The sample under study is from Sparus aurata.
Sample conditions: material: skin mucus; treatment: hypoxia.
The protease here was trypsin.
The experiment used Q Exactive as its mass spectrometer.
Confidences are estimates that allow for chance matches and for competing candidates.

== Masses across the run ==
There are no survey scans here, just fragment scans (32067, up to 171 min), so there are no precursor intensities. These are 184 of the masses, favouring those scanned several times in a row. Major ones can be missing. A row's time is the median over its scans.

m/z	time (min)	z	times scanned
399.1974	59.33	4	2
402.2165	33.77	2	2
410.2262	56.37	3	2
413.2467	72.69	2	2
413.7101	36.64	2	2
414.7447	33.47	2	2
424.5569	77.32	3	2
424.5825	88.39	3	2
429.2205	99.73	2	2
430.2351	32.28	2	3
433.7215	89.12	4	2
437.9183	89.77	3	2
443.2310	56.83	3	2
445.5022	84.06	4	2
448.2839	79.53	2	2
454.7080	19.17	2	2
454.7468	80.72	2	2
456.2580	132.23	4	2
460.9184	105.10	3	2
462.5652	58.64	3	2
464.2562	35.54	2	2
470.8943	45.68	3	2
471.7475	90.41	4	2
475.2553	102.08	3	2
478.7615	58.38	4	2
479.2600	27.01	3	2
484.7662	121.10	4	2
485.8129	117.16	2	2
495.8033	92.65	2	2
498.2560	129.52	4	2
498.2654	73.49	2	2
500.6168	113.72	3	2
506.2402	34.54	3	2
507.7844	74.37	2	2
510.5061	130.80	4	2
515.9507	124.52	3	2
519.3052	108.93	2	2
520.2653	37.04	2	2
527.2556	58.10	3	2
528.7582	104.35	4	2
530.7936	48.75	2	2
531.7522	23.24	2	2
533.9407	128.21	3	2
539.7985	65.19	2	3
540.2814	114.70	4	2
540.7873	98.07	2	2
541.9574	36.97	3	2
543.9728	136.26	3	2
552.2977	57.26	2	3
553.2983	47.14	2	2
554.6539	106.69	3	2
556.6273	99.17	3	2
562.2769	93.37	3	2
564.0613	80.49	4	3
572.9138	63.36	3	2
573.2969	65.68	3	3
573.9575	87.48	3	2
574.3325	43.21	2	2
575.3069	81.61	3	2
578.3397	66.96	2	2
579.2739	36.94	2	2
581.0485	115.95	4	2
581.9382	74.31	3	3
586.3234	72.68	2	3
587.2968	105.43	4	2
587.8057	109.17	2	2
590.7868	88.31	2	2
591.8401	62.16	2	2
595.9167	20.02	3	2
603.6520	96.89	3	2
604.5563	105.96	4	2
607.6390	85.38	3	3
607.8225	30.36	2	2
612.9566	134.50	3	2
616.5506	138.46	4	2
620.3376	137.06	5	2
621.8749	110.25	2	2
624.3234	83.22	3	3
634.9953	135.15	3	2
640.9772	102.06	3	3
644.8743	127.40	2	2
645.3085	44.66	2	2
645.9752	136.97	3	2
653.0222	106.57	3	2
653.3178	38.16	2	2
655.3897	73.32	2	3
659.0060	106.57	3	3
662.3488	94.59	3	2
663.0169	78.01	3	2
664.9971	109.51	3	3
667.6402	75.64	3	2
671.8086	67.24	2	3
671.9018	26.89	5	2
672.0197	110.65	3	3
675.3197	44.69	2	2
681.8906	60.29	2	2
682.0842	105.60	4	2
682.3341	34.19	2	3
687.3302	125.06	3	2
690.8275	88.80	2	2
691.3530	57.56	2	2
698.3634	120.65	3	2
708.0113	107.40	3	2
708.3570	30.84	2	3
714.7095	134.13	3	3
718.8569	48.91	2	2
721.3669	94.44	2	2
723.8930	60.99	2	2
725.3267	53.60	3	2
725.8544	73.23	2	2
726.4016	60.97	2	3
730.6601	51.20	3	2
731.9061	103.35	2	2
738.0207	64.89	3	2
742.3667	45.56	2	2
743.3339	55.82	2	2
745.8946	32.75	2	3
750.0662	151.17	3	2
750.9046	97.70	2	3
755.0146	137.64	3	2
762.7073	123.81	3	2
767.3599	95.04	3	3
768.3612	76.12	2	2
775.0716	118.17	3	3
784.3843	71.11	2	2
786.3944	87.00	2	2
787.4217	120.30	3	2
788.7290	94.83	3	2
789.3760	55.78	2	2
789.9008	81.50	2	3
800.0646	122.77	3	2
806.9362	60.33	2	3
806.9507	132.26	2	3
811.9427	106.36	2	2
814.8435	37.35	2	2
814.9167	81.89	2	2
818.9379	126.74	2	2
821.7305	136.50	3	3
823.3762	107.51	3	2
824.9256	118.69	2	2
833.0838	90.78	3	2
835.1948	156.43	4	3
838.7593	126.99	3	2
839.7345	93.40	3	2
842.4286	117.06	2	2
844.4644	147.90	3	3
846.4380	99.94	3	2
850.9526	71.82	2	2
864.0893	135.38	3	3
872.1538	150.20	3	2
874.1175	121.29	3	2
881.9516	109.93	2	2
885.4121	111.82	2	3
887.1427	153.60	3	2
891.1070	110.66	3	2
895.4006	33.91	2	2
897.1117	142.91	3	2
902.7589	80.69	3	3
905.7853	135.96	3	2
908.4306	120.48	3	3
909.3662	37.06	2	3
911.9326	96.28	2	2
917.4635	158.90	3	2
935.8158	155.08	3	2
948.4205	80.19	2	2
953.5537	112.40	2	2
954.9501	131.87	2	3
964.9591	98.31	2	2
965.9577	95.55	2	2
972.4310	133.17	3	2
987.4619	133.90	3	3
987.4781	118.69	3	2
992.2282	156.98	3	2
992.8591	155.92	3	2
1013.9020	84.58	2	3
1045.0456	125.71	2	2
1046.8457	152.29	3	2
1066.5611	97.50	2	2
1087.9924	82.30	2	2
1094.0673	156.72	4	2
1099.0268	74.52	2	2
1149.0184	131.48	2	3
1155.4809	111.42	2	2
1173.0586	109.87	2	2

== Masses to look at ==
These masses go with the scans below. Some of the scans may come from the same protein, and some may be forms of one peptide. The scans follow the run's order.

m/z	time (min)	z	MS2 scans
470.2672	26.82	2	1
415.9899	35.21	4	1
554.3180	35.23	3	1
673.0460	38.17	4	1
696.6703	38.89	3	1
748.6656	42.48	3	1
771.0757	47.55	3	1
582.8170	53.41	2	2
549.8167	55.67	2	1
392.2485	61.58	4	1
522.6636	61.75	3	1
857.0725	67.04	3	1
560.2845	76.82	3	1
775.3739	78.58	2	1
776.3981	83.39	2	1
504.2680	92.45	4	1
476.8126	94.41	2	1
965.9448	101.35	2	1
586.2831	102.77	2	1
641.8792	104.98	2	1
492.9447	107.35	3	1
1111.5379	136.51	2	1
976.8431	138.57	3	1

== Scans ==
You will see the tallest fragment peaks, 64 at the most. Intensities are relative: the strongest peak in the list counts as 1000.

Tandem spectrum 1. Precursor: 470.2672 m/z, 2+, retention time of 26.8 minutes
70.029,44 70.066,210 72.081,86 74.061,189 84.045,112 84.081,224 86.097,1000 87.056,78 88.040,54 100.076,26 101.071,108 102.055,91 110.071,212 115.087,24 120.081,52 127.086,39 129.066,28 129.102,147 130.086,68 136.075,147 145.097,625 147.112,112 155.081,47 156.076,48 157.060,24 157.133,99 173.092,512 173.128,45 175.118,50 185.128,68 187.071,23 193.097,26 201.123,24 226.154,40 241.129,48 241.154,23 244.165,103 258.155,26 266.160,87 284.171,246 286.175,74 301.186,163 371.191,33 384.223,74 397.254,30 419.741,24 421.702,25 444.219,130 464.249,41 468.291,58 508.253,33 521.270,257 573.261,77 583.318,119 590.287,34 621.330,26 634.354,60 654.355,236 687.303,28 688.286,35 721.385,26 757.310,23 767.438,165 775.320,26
Assignments:
y1 +K	147.11
y2 +H	284.17
y3 +I	397.25
y4 +A	468.29
y5 +D	583.32
y6 +A	654.36
y7 +L	767.44
y7^2+	384.22
y8^2+ +A	419.74
b2 +TA	173.09
b3 +L	286.18
y1-18	129.10
y1-17	130.09
y2-18	266.16
b2-18	155.08
a1	74.06
a2	145.10
internal AL-28	157.13
internal AL	185.13
internal AD	187.07
internal ALAD	371.19
imm. K-17	84.08
imm. L/I	86.10
imm. D	88.04
imm. H	110.07
Assignment: TALADAIHK
Reliability: 0.99

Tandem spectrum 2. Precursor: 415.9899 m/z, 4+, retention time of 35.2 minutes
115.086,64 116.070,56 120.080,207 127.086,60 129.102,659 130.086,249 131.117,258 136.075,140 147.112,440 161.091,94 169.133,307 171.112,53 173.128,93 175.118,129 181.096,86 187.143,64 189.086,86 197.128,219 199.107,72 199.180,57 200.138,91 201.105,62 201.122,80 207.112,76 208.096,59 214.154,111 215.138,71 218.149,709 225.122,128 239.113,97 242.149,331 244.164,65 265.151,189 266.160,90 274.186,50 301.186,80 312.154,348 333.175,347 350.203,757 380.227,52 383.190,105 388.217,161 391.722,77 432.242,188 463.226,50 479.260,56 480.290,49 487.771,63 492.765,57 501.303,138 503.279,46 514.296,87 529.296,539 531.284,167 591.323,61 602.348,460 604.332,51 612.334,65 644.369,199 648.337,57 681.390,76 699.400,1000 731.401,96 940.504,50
Assignments:
y1 +K	147.11
y2 +A	218.15
y3 +D	333.18
y4 +V	432.24
y5 +P	529.30
y5^2+	265.15
y9	940.50
b2 +LQ	242.15
y1-18	129.10
y1-17	130.09
y2-18	200.14
y2-17	201.12
y6-18	612.33
b2-17	225.12
a2	214.15
internal PVD	312.15
internal PVDA	383.19
internal LTHK	480.29
Assignment: LQLTHKPVNTPVDAK
Reliability: 0.99
Further peaks fit a co-eluting peptide: MPTISGPK/2 at m/z 415.73, with y2 244.16, y3 301.19, y4 388.22, y5 501.30, y6 602.35, y7 699.40

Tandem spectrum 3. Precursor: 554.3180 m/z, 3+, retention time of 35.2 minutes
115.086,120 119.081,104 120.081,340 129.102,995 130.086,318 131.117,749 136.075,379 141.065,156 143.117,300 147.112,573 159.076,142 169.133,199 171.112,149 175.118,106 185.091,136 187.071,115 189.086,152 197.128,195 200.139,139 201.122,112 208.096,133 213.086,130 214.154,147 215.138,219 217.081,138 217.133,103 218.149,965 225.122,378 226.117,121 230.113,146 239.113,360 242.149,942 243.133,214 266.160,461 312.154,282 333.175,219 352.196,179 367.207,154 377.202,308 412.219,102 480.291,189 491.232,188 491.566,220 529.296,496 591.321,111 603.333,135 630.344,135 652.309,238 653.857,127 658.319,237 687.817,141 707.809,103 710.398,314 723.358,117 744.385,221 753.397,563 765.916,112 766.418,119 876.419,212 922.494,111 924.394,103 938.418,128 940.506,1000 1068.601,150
The same neutral mass as scan 2, in a different charge state and at about the same time. Recurring here: that scan's b2, y1, y2, y3, y5 and y9.
Assignments:
y1 +K	147.11
y2 +A	218.15
y3 +D	333.18
y5 +PV	529.30
y6 +T	630.34
y7 +N	744.39
y9 +PV	940.51
y10 +K	1068.60
y11^2+ +H	603.33
y12^2+ +T	653.86
y13^2+ +L	710.40
b2 +LQ	242.15
y1-18	129.10
y1-17	130.09
y2-18	200.14
y2-17	201.12
y9-18	922.49
y14-17^2+	765.92
b2-17	225.12
a2	214.15
internal PVD	312.15
internal LTH	352.20
internal THK	367.21
internal PVNT	412.22
internal LTHK	480.29
y14-17^2+ M+1	766.42
Assignment: LQLTHKPVNTPVDAK
Reliability: 0.99

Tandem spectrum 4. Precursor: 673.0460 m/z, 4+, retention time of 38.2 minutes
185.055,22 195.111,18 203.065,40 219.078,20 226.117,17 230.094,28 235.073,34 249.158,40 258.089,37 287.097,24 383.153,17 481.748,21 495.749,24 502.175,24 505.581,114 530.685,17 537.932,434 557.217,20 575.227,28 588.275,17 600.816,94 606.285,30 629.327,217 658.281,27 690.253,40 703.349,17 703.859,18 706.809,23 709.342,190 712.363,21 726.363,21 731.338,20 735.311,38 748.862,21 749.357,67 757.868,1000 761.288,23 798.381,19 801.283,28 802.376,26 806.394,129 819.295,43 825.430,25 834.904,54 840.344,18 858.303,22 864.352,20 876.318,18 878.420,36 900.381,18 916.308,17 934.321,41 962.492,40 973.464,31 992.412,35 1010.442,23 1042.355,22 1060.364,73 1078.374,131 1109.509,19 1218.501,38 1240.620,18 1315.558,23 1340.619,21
Assignments:
y8^2+	495.75
y10^2+ +PI	600.82
y11^2+ +G	629.33
y12^2+ +C(+57.02)	709.34
y13^2+ +P	757.87
y13^3+	505.58
y14^2+ +P	806.39
y14^3+	537.93
y15^2+ +G	834.90
y16^2+ +S	878.42
b2 +DS	203.07
b5 +DKE	575.23
b6 +D	690.25
b7 +E	819.30
b8 +D	934.32
b10 +SG	1078.37
y8-17	973.46
y11-17	1240.62
y13-18^2+	748.86
y13-17^2+	749.36
b2-18	185.06
b5-18	557.22
b7-18	801.28
b8-18	916.31
b9-18^2+	502.18
b10-18	1060.36
b10-18^2+	530.69
internal PP	195.11
internal PC(+57.02)-28	230.09
internal PC(+57.02)	258.09
Assignment: DSDKEDEDSGPPC(+57.02)GPISTNERVER
Reliability: 0.99

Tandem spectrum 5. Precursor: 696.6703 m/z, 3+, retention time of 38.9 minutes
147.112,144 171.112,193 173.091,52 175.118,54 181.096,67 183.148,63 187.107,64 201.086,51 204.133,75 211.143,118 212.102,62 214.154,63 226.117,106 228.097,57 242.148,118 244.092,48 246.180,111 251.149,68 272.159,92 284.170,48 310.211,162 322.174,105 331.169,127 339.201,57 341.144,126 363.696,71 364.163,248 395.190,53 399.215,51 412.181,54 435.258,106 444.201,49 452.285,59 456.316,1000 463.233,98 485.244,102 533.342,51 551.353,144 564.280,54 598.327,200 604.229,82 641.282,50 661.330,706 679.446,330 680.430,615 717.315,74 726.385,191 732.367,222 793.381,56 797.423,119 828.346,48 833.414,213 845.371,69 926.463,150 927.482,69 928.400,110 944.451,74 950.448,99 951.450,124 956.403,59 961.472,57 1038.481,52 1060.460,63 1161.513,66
Assignments:
y1 +K	147.11
y2 +G	204.13
y3 +C(+57.02)	364.16
y4 +V	463.23
y5 +T	564.28
y6 +P	661.33
y6^2+	331.17
y7 +A	732.37
y8 +T	833.41
y9 +Q	961.47
b2 +VA	171.11
b3 +T	272.16
y2-17	187.11
y9-17	944.45
y20-18^2+	950.45
b9-18	793.38
b11-18	951.45
b12-18	1038.48
internal DAG	244.09
internal PQD	341.14
internal PQDA	412.18
Assignment: VATPQDAGATGSAQTAPTVC(+57.02)GK
Reliability: 0.99

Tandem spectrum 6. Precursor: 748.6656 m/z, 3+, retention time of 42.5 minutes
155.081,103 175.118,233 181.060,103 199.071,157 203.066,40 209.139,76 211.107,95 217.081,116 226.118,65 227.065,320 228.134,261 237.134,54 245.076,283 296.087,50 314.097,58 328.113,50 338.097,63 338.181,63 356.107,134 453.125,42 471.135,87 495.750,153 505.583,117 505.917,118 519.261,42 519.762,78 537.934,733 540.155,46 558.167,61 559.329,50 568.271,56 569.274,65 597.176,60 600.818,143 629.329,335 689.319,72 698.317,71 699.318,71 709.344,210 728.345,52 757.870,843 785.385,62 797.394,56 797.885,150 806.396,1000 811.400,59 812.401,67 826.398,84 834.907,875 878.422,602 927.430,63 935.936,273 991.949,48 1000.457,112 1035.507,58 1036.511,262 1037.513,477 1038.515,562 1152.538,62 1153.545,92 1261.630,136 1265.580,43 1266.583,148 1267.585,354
Relative to scan 4, the neutral mass is about 445.18 Da lighter. Recurring here: scan 4's y8^2+, y10^2+, y11^2+, y12^2+, y13^2+, y14^2+, y15^2+ and y16^2+. Shifted by that mass: that scan's b6 to 245.08 (b2 here).
Assignments:
y1 +R	175.12
y4 +RVE	559.33
y8^2+	495.75
y10^2+ +PI	600.82
y11^2+ +G	629.33
y12^2+ +C(+57.02)	709.34
y13^2+ +P	757.87
y14^2+ +P	806.40
y15^2+ +G	834.91
y16^2+ +S	878.42
y17^2+ +D	935.94
y18^2+ +E	1000.46
b2 +ED	245.08
y6-17	785.39
y14-18^2+	797.39
y14-17^2+	797.89
y15-17^2+	826.40
y17-17^2+	927.43
y18-17^2+	991.95
b2-18	227.07
b3-18	356.11
b4-18	471.14
b5-18	558.17
a2	217.08
internal GP	155.08
internal DS	203.07
Assignment: EDEDSGPPC(+57.02)GPISTNERVER
Reliability: 0.99

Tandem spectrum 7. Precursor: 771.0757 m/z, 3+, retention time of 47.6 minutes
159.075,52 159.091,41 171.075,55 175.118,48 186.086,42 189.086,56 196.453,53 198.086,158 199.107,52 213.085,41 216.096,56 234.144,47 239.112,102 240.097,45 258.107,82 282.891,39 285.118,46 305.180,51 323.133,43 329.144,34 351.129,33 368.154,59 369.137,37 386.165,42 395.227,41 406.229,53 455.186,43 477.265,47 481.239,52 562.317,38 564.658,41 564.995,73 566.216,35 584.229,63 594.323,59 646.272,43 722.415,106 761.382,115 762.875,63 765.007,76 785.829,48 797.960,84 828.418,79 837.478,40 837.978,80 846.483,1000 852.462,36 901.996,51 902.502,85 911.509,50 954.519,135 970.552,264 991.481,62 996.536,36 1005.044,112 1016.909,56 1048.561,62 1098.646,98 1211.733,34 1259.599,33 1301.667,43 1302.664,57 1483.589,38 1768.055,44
Assignments:
y2 +SK	234.14
y3 +A	305.18
y4 +T	406.23
y5 +A	477.27
y10	970.55
y11 +K	1098.65
y12 +I	1211.73
y16^2+	797.96
y17^2+ +P	846.48
y19^2+ +SE	954.52
y20^2+ +T	1005.04
y21^2+ +S	1048.56
b3 +GSA	216.10
y17-18^2+	837.48
y17-17^2+	837.98
y18-18^2+	902.00
y20-17^2+	996.54
b3-18	198.09
b4-18	285.12
b5-18	386.17
b16-18^2+	761.38
internal SA	159.08
internal ST-18	171.08
internal AN	186.09
internal ST	189.09
internal PT	199.11
internal PTPV	395.23
internal PPTAN	481.24
internal PPTANI	594.32
y18-18^2+ M+1	902.50
Assignment: GSASTSEPPTANIKPTPVVATASK
Reliability: 0.99

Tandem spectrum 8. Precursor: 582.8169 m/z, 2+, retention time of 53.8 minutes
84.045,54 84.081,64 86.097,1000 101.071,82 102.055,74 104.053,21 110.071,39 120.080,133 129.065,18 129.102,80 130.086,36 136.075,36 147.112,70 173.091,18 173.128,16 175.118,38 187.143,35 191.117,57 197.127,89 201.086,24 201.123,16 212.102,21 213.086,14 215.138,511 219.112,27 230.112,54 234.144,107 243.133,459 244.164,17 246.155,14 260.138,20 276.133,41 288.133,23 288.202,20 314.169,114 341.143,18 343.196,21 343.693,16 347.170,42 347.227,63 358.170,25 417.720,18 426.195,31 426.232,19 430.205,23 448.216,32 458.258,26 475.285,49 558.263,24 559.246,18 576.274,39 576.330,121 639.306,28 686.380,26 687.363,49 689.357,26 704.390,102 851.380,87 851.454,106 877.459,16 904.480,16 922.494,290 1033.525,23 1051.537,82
Assignments:
y1 +K	147.11
y2 +S	234.14
y3 +I	347.23
y4 +Q	475.29
y5 +T	576.33
y6 +Q	704.39
y7 +F	851.45
y7^2+	426.23
y8 +A	922.49
y9 +E	1051.54
b2 +IE	243.13
b3 +A	314.17
y1-18	129.10
y1-17	130.09
y4-17	458.26
y6-18	686.38
y6-17	687.36
y6-18^2+	343.69
y7-17^2+	417.72
y8-18	904.48
y9-18	1033.53
a2	215.14
internal EA-28	173.09
internal IS-28	173.13
internal AF-28	191.12
internal EA	201.09
internal IS	201.12
internal QT-18	212.10
internal AF	219.11
internal QT	230.11
internal FQ	276.13
internal TQI	343.20
internal AFQ	347.17
internal QTQ	358.17
internal AFQT	448.22
imm. E-18	84.05
imm. K-17	84.08
imm. L/I	86.10
imm. Q	101.07
imm. E	102.06
imm. F	120.08
Assignment: IEAFQTQISK
Reliability: 0.99

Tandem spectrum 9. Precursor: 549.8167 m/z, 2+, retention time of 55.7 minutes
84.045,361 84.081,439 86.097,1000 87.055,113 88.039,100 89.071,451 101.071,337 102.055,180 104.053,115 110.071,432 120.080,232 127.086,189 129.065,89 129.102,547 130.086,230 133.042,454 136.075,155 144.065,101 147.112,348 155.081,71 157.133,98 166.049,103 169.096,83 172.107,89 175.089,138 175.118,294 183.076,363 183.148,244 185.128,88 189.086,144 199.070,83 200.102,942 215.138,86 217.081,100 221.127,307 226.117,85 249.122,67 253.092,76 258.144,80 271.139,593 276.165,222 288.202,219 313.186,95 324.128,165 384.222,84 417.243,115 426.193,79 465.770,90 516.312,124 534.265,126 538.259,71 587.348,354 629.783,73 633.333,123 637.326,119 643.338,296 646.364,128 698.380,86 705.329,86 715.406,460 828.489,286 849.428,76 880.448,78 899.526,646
Assignments:
y1 +R	175.12
y2 +L	288.20
y3 +E	417.24
y4 +V	516.31
y5 +A	587.35
y6 +Q	715.41
y7 +L	828.49
y8 +A	899.53
b2 +AQ	200.10
b3 +A	271.14
b4 +L	384.22
y6-17	698.38
b2-17	183.08
a2	172.11
internal QAL	313.19
imm. E-18	84.05
imm. L/I	86.10
imm. Q	101.07
imm. E	102.06
Assignment: AQALQAVELR
Reliability: 0.99

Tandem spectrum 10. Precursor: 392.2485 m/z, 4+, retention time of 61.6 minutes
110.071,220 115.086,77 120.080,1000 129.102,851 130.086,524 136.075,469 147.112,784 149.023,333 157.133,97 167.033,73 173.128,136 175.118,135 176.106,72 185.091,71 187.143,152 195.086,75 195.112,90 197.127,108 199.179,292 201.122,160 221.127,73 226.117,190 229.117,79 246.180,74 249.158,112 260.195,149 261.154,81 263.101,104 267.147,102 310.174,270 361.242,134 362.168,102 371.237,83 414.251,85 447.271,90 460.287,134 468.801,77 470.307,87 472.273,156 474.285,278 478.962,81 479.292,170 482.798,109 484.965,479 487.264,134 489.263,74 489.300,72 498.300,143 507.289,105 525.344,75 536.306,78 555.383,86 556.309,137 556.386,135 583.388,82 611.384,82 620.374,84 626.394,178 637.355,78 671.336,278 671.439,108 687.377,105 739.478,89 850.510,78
Assignments:
y1 +K	147.11
y2 +L	260.20
y3 +T	361.24
y4 +Q	489.30
y7^2+ +PQI	414.25
y11^3+	447.27
y12^3+ +L	484.97
b5	611.38
b6 +K	739.48
b8^2+ +PQ	482.80
y1-18	129.10
y1-17	130.09
y4-17	472.27
b8-17^2+	474.29
a2	199.18
a5	583.39
internal LREV	498.30
Assignment: LLREVKPQIQTLK
Reliability: 0.99

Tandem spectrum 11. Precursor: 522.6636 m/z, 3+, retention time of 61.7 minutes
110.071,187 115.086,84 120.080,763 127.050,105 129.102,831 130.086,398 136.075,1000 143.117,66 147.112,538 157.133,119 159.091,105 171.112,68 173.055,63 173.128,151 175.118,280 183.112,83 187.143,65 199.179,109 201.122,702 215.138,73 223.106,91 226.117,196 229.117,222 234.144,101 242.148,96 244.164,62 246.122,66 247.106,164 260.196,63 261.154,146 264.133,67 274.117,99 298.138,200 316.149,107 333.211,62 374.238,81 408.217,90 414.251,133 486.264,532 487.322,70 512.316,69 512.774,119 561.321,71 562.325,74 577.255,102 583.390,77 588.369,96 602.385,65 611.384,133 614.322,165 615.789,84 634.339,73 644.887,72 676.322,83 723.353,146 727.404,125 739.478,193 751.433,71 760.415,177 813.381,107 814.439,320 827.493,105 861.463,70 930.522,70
The same neutral mass as scan 10, in a different charge state and at about the same time. Recurring here: that scan's b5, b6, y1, y2 and y7^2+.
Assignments:
y1 +K	147.11
y2 +L	260.20
y5 +IQT	602.39
y7 +PQ	827.49
y7^2+	414.25
b4	512.32
b5 +V	611.38
b6 +K	739.48
y1-18	129.10
y1-17	130.09
b11-18^2+	644.89
a2	199.18
a5	583.39
Assignment: LLREVKPQIQTLK
Reliability: 0.99

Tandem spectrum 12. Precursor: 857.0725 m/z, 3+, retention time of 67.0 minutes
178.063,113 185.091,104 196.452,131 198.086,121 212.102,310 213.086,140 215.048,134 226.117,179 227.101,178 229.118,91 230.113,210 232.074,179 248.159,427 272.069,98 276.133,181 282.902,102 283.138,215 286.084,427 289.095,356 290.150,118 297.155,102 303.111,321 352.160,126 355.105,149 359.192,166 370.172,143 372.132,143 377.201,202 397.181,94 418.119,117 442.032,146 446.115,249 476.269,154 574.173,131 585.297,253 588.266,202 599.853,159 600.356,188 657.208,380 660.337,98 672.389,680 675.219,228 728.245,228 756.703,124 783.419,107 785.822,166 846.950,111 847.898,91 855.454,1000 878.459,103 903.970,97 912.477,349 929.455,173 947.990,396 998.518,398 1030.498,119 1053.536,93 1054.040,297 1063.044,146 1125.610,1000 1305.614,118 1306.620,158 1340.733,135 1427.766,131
Assignments:
y2 +TK	248.16
y3 +E	377.20
y4 +V	476.27
y6 +PV	672.39
y10	1125.61
y12 +SK	1340.73
y13 +S	1427.77
y16^2+ +PNA	855.45
y17^2+ +N	912.48
y18^2+ +A	947.99
y19^2+ +T	998.52
y20^2+ +Q(-17.03)	1054.04
b2 +C(+57.02)A	232.07
b3 +A	303.11
b5 +C(+57.02)Q(-17.03)	574.17
b6 +T	675.22
y3-18	359.19
y7-17	783.42
b6-18	657.21
b7-18	728.25
internal Q(-17.03)T-28	185.09
internal NP	212.10
internal Q(-17.03)T	213.09
internal QP	226.12
internal DI	229.12
internal C(+57.02)Q(-17.03)	272.07
internal ANP	283.14
internal PNAS	370.17
internal ANPN	397.18
internal PNASSK	585.30
Assignment: C(+57.02)AAC(+57.02)Q(-17.03)TANPNASSKPDIQPVVETK
Reliability: 0.70
Alternative assignments: another sequence or form (prob. 0.30)

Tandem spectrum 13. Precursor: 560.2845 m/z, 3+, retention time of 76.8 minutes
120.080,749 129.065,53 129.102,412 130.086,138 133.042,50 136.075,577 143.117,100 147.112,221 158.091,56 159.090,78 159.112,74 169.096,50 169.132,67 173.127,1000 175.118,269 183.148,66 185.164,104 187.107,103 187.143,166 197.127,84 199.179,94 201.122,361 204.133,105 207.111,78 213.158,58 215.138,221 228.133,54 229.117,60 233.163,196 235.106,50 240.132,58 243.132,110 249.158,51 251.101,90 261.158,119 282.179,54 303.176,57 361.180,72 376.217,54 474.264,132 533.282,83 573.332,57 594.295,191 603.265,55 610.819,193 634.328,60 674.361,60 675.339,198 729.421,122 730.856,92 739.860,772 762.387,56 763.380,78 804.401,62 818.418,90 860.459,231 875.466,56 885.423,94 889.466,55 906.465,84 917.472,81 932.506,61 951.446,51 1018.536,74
Assignments:
y1 +R	175.12
y3 +AG	303.18
y5 +YQ	594.30
y8 +LED	951.45
y10^2+ +LR	610.82
y11^2+ +E	675.34
y12^2+ +E	739.86
b2 +SL	201.12
y1-17	158.09
y12-18^2+	730.86
a2	173.13
internal AG	129.07
internal LE-28	215.14
internal LE	243.13
imm. Y	136.08
Assignment: SLEELRLEDYQAGR
Reliability: 0.99

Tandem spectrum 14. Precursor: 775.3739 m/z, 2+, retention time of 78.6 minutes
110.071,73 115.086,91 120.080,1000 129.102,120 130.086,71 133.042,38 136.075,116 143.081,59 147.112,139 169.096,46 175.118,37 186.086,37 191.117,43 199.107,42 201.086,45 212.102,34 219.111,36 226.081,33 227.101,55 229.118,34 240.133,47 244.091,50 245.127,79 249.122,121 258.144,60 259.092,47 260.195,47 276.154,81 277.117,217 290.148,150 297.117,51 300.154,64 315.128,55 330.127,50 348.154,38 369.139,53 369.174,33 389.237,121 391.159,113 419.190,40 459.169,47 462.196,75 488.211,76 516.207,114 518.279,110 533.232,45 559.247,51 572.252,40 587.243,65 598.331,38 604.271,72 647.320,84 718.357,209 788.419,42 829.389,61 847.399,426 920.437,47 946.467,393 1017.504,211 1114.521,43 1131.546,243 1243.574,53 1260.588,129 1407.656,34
Assignments:
y1 +K	147.11
y2 +E	276.15
y3 +L	389.24
y4 +E	518.28
y5 +E	647.32
y6 +A	718.36
y7 +E	847.40
y8 +V	946.47
y9 +A	1017.50
y10 +N	1131.55
y11 +E	1260.59
y12 +F	1407.66
b2 +AA	143.08
b3 +F	290.15
b4 +E	419.19
b5 +N	533.23
b6 +A	604.27
y1-18	129.10
y1-17	130.09
y2-18	258.14
y7-18	829.39
y10-17	1114.52
b5-17	516.21
b6-17	587.24
a2	115.09
internal NA	186.09
internal AF-28	191.12
internal EA	201.09
internal AF	219.11
internal EN-18	226.08
internal VE	229.12
internal EN	244.09
internal FE-28	249.12
internal EE	259.09
internal FE	277.12
internal ENA-18	297.12
internal AVE	300.15
internal ENA	315.13
internal EAE	330.13
internal AFE	348.15
internal FEN	391.16
internal EAEE	459.17
internal AFEN	462.20
imm. F	120.08
Assignment: AAFENAVEAEELEK
Reliability: 0.99

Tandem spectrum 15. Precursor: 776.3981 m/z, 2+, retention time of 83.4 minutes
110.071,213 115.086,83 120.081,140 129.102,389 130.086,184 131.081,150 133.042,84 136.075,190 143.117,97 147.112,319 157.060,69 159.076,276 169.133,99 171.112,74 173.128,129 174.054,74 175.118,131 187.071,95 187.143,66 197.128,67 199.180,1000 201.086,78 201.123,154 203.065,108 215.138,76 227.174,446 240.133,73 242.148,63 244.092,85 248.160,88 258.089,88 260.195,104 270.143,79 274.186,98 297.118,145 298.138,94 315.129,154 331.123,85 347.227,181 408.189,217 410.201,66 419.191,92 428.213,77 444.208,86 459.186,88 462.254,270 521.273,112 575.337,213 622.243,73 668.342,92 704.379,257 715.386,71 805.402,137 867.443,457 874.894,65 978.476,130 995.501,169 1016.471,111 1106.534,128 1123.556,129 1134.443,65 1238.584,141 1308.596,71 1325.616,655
Assignments:
y1 +K	147.11
y2 +L	260.20
y3 +S	347.23
y4 +D	462.25
y5 +I	575.34
y6 +E	704.38
y7 +Y	867.44
y8 +Q	995.50
y9 +Q	1123.56
y10 +D	1238.58
y11 +S	1325.62
b2 +IL	227.17
y1-18	129.10
y1-17	130.09
y8-17	978.48
y9-17	1106.53
y11-17	1308.60
a2	199.18
internal LS-28	173.13
internal LS	201.12
internal SD	203.07
internal DQ	244.09
internal SDQ	331.12
internal LSDQ	444.21
imm. Y	136.08
Assignment: ILSDQQYEIDSLK
Reliability: 0.99
Further peaks fit a co-eluting peptide: SASSIMGNGGEC(+57.02)QQIHFIC(+57.02)TK/3 at m/z 775.69, with b2 159.08, y2 248.16, y3 408.19, y4 521.27, y5 668.34, y6 805.40

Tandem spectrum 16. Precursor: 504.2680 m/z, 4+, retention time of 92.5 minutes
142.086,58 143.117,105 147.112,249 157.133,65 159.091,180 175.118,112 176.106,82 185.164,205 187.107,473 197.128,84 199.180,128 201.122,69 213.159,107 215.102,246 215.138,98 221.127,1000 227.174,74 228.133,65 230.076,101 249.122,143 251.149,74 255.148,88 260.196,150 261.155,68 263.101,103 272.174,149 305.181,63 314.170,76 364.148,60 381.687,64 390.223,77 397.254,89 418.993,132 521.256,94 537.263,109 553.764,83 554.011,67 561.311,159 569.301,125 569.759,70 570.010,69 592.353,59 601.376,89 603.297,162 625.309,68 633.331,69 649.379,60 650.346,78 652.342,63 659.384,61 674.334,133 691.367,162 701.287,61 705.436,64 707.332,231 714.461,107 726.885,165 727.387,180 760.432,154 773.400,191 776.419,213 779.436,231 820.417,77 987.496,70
Assignments:
y1 +K	147.11
y2 +L	260.20
y3 +H	397.25
y5 +GD	569.30
y6^3+ +L	228.13
y7 +P	779.44
y7^2+	390.22
y12^2+	691.37
y13^2+ +A	726.89
y14^2+ +V	776.42
b2 +TF	249.12
b3 +D	364.15
a2	221.13
internal DVV	314.17
internal PRPHD	603.30
internal PLGDHL	633.33
y13^2+ M+1	727.39
Assignment: TFDVVAPRPHDPLGDHLK
Reliability: 0.99

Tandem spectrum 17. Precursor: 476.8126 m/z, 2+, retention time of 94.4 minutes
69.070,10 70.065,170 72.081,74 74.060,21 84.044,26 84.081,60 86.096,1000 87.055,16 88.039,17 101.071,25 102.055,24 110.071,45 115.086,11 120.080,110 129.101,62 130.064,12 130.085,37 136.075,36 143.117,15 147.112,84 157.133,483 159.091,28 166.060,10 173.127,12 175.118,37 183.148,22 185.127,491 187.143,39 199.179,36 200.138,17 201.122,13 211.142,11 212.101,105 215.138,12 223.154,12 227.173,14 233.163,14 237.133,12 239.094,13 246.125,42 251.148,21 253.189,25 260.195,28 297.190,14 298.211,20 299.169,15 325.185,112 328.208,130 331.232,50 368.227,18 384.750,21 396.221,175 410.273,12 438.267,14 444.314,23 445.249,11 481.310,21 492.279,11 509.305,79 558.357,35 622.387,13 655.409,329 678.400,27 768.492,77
Assignments:
y1 +K	147.11
y2 +I	260.20
y3 +A	331.23
y4 +I	444.31
y5 +N	558.36
y6 +P	655.41
y6^2+	328.21
y7 +L	768.49
y7^2+	384.75
b2 +AL	185.13
b3 +L	298.21
b5 +PN	509.31
b6 +I	622.39
y1-18	129.10
y1-17	130.09
b5-17	492.28
a2	157.13
a5	481.31
internal LP-28	183.15
internal LL-28	199.18
internal LP	211.14
internal PN	212.10
internal LL	227.17
internal NIA	299.17
internal LPN	325.19
internal PNIA	396.22
internal LLPN	438.27
imm. P	70.07
imm. K-17	84.08
imm. L/I	86.10
imm. N	87.06
Assignment: ALLPNIAIK
Reliability: 0.99

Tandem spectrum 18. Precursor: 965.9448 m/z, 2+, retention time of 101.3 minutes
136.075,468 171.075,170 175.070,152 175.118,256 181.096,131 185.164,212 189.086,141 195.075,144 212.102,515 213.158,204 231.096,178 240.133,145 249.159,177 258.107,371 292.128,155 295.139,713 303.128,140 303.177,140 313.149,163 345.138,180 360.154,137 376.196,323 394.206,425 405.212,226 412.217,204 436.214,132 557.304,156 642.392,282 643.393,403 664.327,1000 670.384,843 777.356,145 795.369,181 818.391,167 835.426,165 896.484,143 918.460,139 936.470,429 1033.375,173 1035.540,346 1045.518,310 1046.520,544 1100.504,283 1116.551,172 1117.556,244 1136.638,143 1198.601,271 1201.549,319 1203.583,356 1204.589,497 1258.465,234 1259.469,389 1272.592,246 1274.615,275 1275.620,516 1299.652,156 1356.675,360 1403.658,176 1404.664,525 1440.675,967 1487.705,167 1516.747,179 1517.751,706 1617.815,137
Assignments:
y6	664.33
y7 +M	795.37
y10 +GFT	1100.50
y11 +T	1201.55
y12 +A	1272.59
y14 +PA	1440.68
b2 +ST	189.09
y7-18	777.36
b2-18	171.08
b3-18	258.11
b4-18	345.14
internal PAA	240.13
internal SSQ	303.13
internal PFD	360.15
Assignment: STSSQPAATGFTMPFDTGK
Reliability: 0.90
Further peaks fit a co-eluting peptide: NPTVLEASAGAVQNLC(+57.02)AGR/2 at m/z 964.49, with y1 175.12, b2 212.10, y3 303.18, b3 313.15, b4 412.22, y7 818.39, y10 1045.52, y11 1116.55, y12 1203.58, y13 1274.62, y14 1403.66, y15 1516.75

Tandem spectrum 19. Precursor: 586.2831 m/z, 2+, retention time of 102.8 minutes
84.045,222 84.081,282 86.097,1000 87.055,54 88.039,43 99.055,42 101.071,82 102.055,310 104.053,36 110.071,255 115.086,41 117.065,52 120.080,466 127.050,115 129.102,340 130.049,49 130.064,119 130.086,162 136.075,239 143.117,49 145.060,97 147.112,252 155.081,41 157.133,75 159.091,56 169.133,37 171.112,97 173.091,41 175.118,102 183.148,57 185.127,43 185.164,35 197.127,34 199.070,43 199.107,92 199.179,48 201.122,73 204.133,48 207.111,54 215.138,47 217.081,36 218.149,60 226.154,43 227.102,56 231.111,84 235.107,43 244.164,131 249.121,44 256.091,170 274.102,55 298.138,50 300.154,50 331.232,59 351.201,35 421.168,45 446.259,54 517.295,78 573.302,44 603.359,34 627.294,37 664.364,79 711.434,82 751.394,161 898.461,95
Assignments:
y1 +K	147.11
y2 +A	218.15
y3 +L	331.23
y4 +D	446.26
y5 +A	517.30
y6 +F	664.36
y7 +S	751.39
y8 +F	898.46
b2 +GS	145.06
b3 +E	274.10
b4 +F	421.17
y1-18	129.10
y1-17	130.09
y2-17	201.12
b2-18	127.05
b3-18	256.09
a2	117.07
internal LA-28	157.13
internal LA	185.13
internal SE-18	199.07
internal FS-28	207.11
internal SE	217.08
internal FS	235.11
internal ADL	300.15
imm. E-18	84.05
imm. K-17	84.08
imm. L/I	86.10
imm. D	88.04
imm. E	102.06
imm. F	120.08
Assignment: GSEFSFADLAK
Reliability: 0.99

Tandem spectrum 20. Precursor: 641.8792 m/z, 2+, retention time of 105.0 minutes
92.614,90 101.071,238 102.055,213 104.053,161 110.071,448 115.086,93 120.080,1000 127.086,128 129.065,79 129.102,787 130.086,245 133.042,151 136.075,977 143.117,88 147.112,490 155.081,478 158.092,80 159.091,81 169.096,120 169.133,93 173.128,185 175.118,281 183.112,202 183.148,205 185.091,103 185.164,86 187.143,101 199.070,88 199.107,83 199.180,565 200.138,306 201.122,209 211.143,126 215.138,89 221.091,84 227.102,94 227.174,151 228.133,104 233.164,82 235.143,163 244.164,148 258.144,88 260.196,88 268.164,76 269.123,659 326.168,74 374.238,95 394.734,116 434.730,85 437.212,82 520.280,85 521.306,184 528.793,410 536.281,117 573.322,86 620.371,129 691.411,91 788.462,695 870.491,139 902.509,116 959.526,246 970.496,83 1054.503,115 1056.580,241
Assignments:
y1 +K	147.11
y2 +L	260.20
y3 +N	374.24
y4 +F	521.31
y5 +V	620.37
y6 +A	691.41
y7 +P	788.46
y7^2+	394.73
y8 +N	902.51
y9 +G	959.53
y10 +P	1056.58
y10^2+	528.79
b2 +LL	227.17
y1-18	129.10
y1-17	130.09
y10-17^2+	520.28
a2	199.18
internal LPG	268.16
internal PGN	269.12
internal PGNPA	437.21
internal PGNPAV	536.28
imm. F	120.08
Assignment: LLPGNPAVFNLK
Reliability: 0.99

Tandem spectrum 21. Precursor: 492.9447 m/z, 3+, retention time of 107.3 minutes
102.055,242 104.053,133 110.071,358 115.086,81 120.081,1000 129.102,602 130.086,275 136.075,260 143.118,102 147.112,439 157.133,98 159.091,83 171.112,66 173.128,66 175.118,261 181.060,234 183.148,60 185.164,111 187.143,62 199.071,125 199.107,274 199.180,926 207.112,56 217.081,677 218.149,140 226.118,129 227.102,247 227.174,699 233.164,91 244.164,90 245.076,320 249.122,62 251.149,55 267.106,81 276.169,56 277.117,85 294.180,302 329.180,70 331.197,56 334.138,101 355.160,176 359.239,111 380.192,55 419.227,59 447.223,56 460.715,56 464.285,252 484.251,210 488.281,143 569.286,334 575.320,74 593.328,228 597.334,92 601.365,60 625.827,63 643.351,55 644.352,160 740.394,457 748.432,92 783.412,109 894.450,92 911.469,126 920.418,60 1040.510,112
Assignments:
y1 +K	147.11
y2 +A	218.15
y4 +HE	484.25
y5 +I	597.33
y6 +W	783.41
y7 +Q	911.47
y8 +E	1040.51
y9^2+ +P	569.29
y10^2+ +I	625.83
b2 +LL	227.17
y1-18	129.10
y1-17	130.09
y3-18	329.18
y7-17	894.45
a2	199.18
internal PEQ	355.16
internal IHE	380.19
imm. E	102.06
imm. H	110.07
imm. W	159.09
Assignment: LLIPEQWIHEAK
Reliability: 0.99

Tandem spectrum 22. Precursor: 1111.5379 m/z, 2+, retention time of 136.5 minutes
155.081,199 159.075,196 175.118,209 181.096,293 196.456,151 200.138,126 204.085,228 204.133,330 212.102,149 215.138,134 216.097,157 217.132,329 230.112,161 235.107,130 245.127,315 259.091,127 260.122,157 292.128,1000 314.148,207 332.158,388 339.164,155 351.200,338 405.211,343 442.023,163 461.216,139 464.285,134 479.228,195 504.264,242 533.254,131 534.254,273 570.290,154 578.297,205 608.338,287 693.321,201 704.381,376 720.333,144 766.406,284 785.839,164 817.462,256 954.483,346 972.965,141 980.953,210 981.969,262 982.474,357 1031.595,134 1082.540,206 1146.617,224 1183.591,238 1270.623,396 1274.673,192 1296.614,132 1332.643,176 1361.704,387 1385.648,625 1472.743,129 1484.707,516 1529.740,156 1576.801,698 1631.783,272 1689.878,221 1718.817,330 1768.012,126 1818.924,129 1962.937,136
Assignments:
y2 +GK	204.13
y3 +F	351.20
y4 +L	464.29
y6 +GS	608.34
y8 +GT	766.41
y10 +ST	954.48
y11 +Q	1082.54
y12 +T	1183.59
y13 +S	1270.62
y14 +D	1385.65
y14^2+	693.32
y15 +V	1484.71
y16 +F	1631.78
y17 +S	1718.82
y19 +PF	1962.94
y19^2+	981.97
b2 +SA	159.08
b3 +T	260.12
y19-18^2+	972.97
b4-18	339.16
b7-18	720.33
internal GTG	216.10
internal PFS-18	314.15
internal PFS	332.16
internal GSLF	405.21
internal PFSF	479.23
internal PFSFV	578.30
y19^2+ M+1	982.47
Assignment: SATPFSFVDSTQSTGTGSLFGK
Reliability: 0.99

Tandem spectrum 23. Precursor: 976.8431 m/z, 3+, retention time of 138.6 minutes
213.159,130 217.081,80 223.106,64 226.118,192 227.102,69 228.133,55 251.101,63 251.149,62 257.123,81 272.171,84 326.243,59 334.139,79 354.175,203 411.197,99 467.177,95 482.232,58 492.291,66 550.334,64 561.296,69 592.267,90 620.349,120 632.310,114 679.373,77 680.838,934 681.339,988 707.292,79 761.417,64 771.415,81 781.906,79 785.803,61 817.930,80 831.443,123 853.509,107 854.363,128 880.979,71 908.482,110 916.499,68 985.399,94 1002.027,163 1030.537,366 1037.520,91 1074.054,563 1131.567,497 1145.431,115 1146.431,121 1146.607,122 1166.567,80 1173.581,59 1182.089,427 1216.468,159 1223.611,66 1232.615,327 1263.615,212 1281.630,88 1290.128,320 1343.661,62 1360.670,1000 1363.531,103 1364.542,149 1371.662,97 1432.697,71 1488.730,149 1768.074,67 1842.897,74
Assignments:
y2 +PR	272.17
y5 +TST	561.30
y7 +SL	761.42
y8 +F	908.48
y9 +E	1037.52
y10 +E	1166.57
y11 +P	1263.62
y11^2+	632.31
y12 +P	1360.67
y12^2+	680.84
y14 +GA	1488.73
b2 +VL	213.16
b3 +L	326.24
b9	853.51
internal GAP	226.12
internal QGA	257.12
internal PQQ	354.18
internal PQQG	411.20
internal PQQGA	482.23
y12^2+ M+1	681.34
Assignment: VLLAQATGVSFPQQGAPPEEFSLTSTPR
Reliability: 0.90

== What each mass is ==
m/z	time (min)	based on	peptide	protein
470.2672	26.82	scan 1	TALADAIHK	EPCAM
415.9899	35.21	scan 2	LQLTHKPVNTPVDAK	EPCAM
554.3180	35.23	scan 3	LQLTHKPVNTPVDAK	EPCAM
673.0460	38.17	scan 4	DSDKEDEDSGPPC(+57.02)GPISTNERVER	PSME1
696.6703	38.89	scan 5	VATPQDAGATGSAQTAPTVC(+57.02)GK	RANBP2
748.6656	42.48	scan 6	EDEDSGPPC(+57.02)GPISTNERVER	PSME1
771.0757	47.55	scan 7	GSASTSEPPTANIKPTPVVATASK	TPR
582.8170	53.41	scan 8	IEAFQTQISK	PSME1
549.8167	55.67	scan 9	AQALQAVELR	TPR
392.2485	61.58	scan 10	LLREVKPQIQTLK	PSME1
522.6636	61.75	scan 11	LLREVKPQIQTLK	PSME1
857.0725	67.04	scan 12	C(+57.02)AAC(+57.02)Q(-17.03)TANPNASSKPDIQPVVETK (uncertain)	RANBP2, if the peptide is right
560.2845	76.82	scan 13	SLEELRLEDYQAGR	NUP98
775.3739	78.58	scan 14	AAFENAVEAEELEK	SH3 domain-binding glutamic acid-rich-like protein 3 (A0A671VR41)
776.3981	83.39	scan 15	ILSDQQYEIDSLK	TPR
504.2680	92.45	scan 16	TFDVVAPRPHDPLGDHLK	DHX58
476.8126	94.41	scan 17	ALLPNIAIK	DHX58
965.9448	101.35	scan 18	STSSQPAATGFTMPFDTGK	RANBP2
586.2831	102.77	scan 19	GSEFSFADLAK	RANBP2
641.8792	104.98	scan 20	LLPGNPAVFNLK	RANBP2
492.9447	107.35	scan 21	LLIPEQWIHEAK	NUP98
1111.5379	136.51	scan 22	SATPFSFVDSTQSTGTGSLFGK	RANBP2
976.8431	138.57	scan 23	VLLAQATGVSFPQQGAPPEEFSLTSTPR	TPR

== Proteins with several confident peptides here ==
- Scans 1, 2 and 3: 2 peptides of Epithelial cell adhesion molecule (EPCAM, A0A671V6T6). These scans cover residues 147-161 and 165-173 of its 308 residues.
- Scans 4, 6, 8, 10 and 11: 4 peptides of Proteasome activator complex subunit 1 (PSME1, A0A671VJZ2). These scans cover residues 90-126 and 168-177 of its 250 residues.
- Scans 5, 18, 19, 20 and 22: 5 peptides of E3 SUMO-protein ligase RanBP2 (RANBP2, A0A671X3V7). These scans cover residues 124-135, 1152-1173, 1693-1711, 1815-1825 and 2326-2347 of its 3092 residues. Scan 12 may belong here too.
- Scans 7, 9, 15 and 23: 4 peptides of Nucleoprotein TPR (TPR, A0A671WMD6). These scans cover residues 28-40, 586-613, 1060-1069 and 1615-1638 of its 2277 residues.
- Scans 13 and 21: 2 peptides of Nuclear pore complex protein Nup98-Nup96 (NUP98, A0A671V005). These scans cover residues 202-215 and 1634-1645 of its 1836 residues.
- Scans 16 and 17: 2 peptides of RNA helicase (DHX58, A0A671XPU7). These scans cover residues 248-265 and 660-668 of its 709 residues.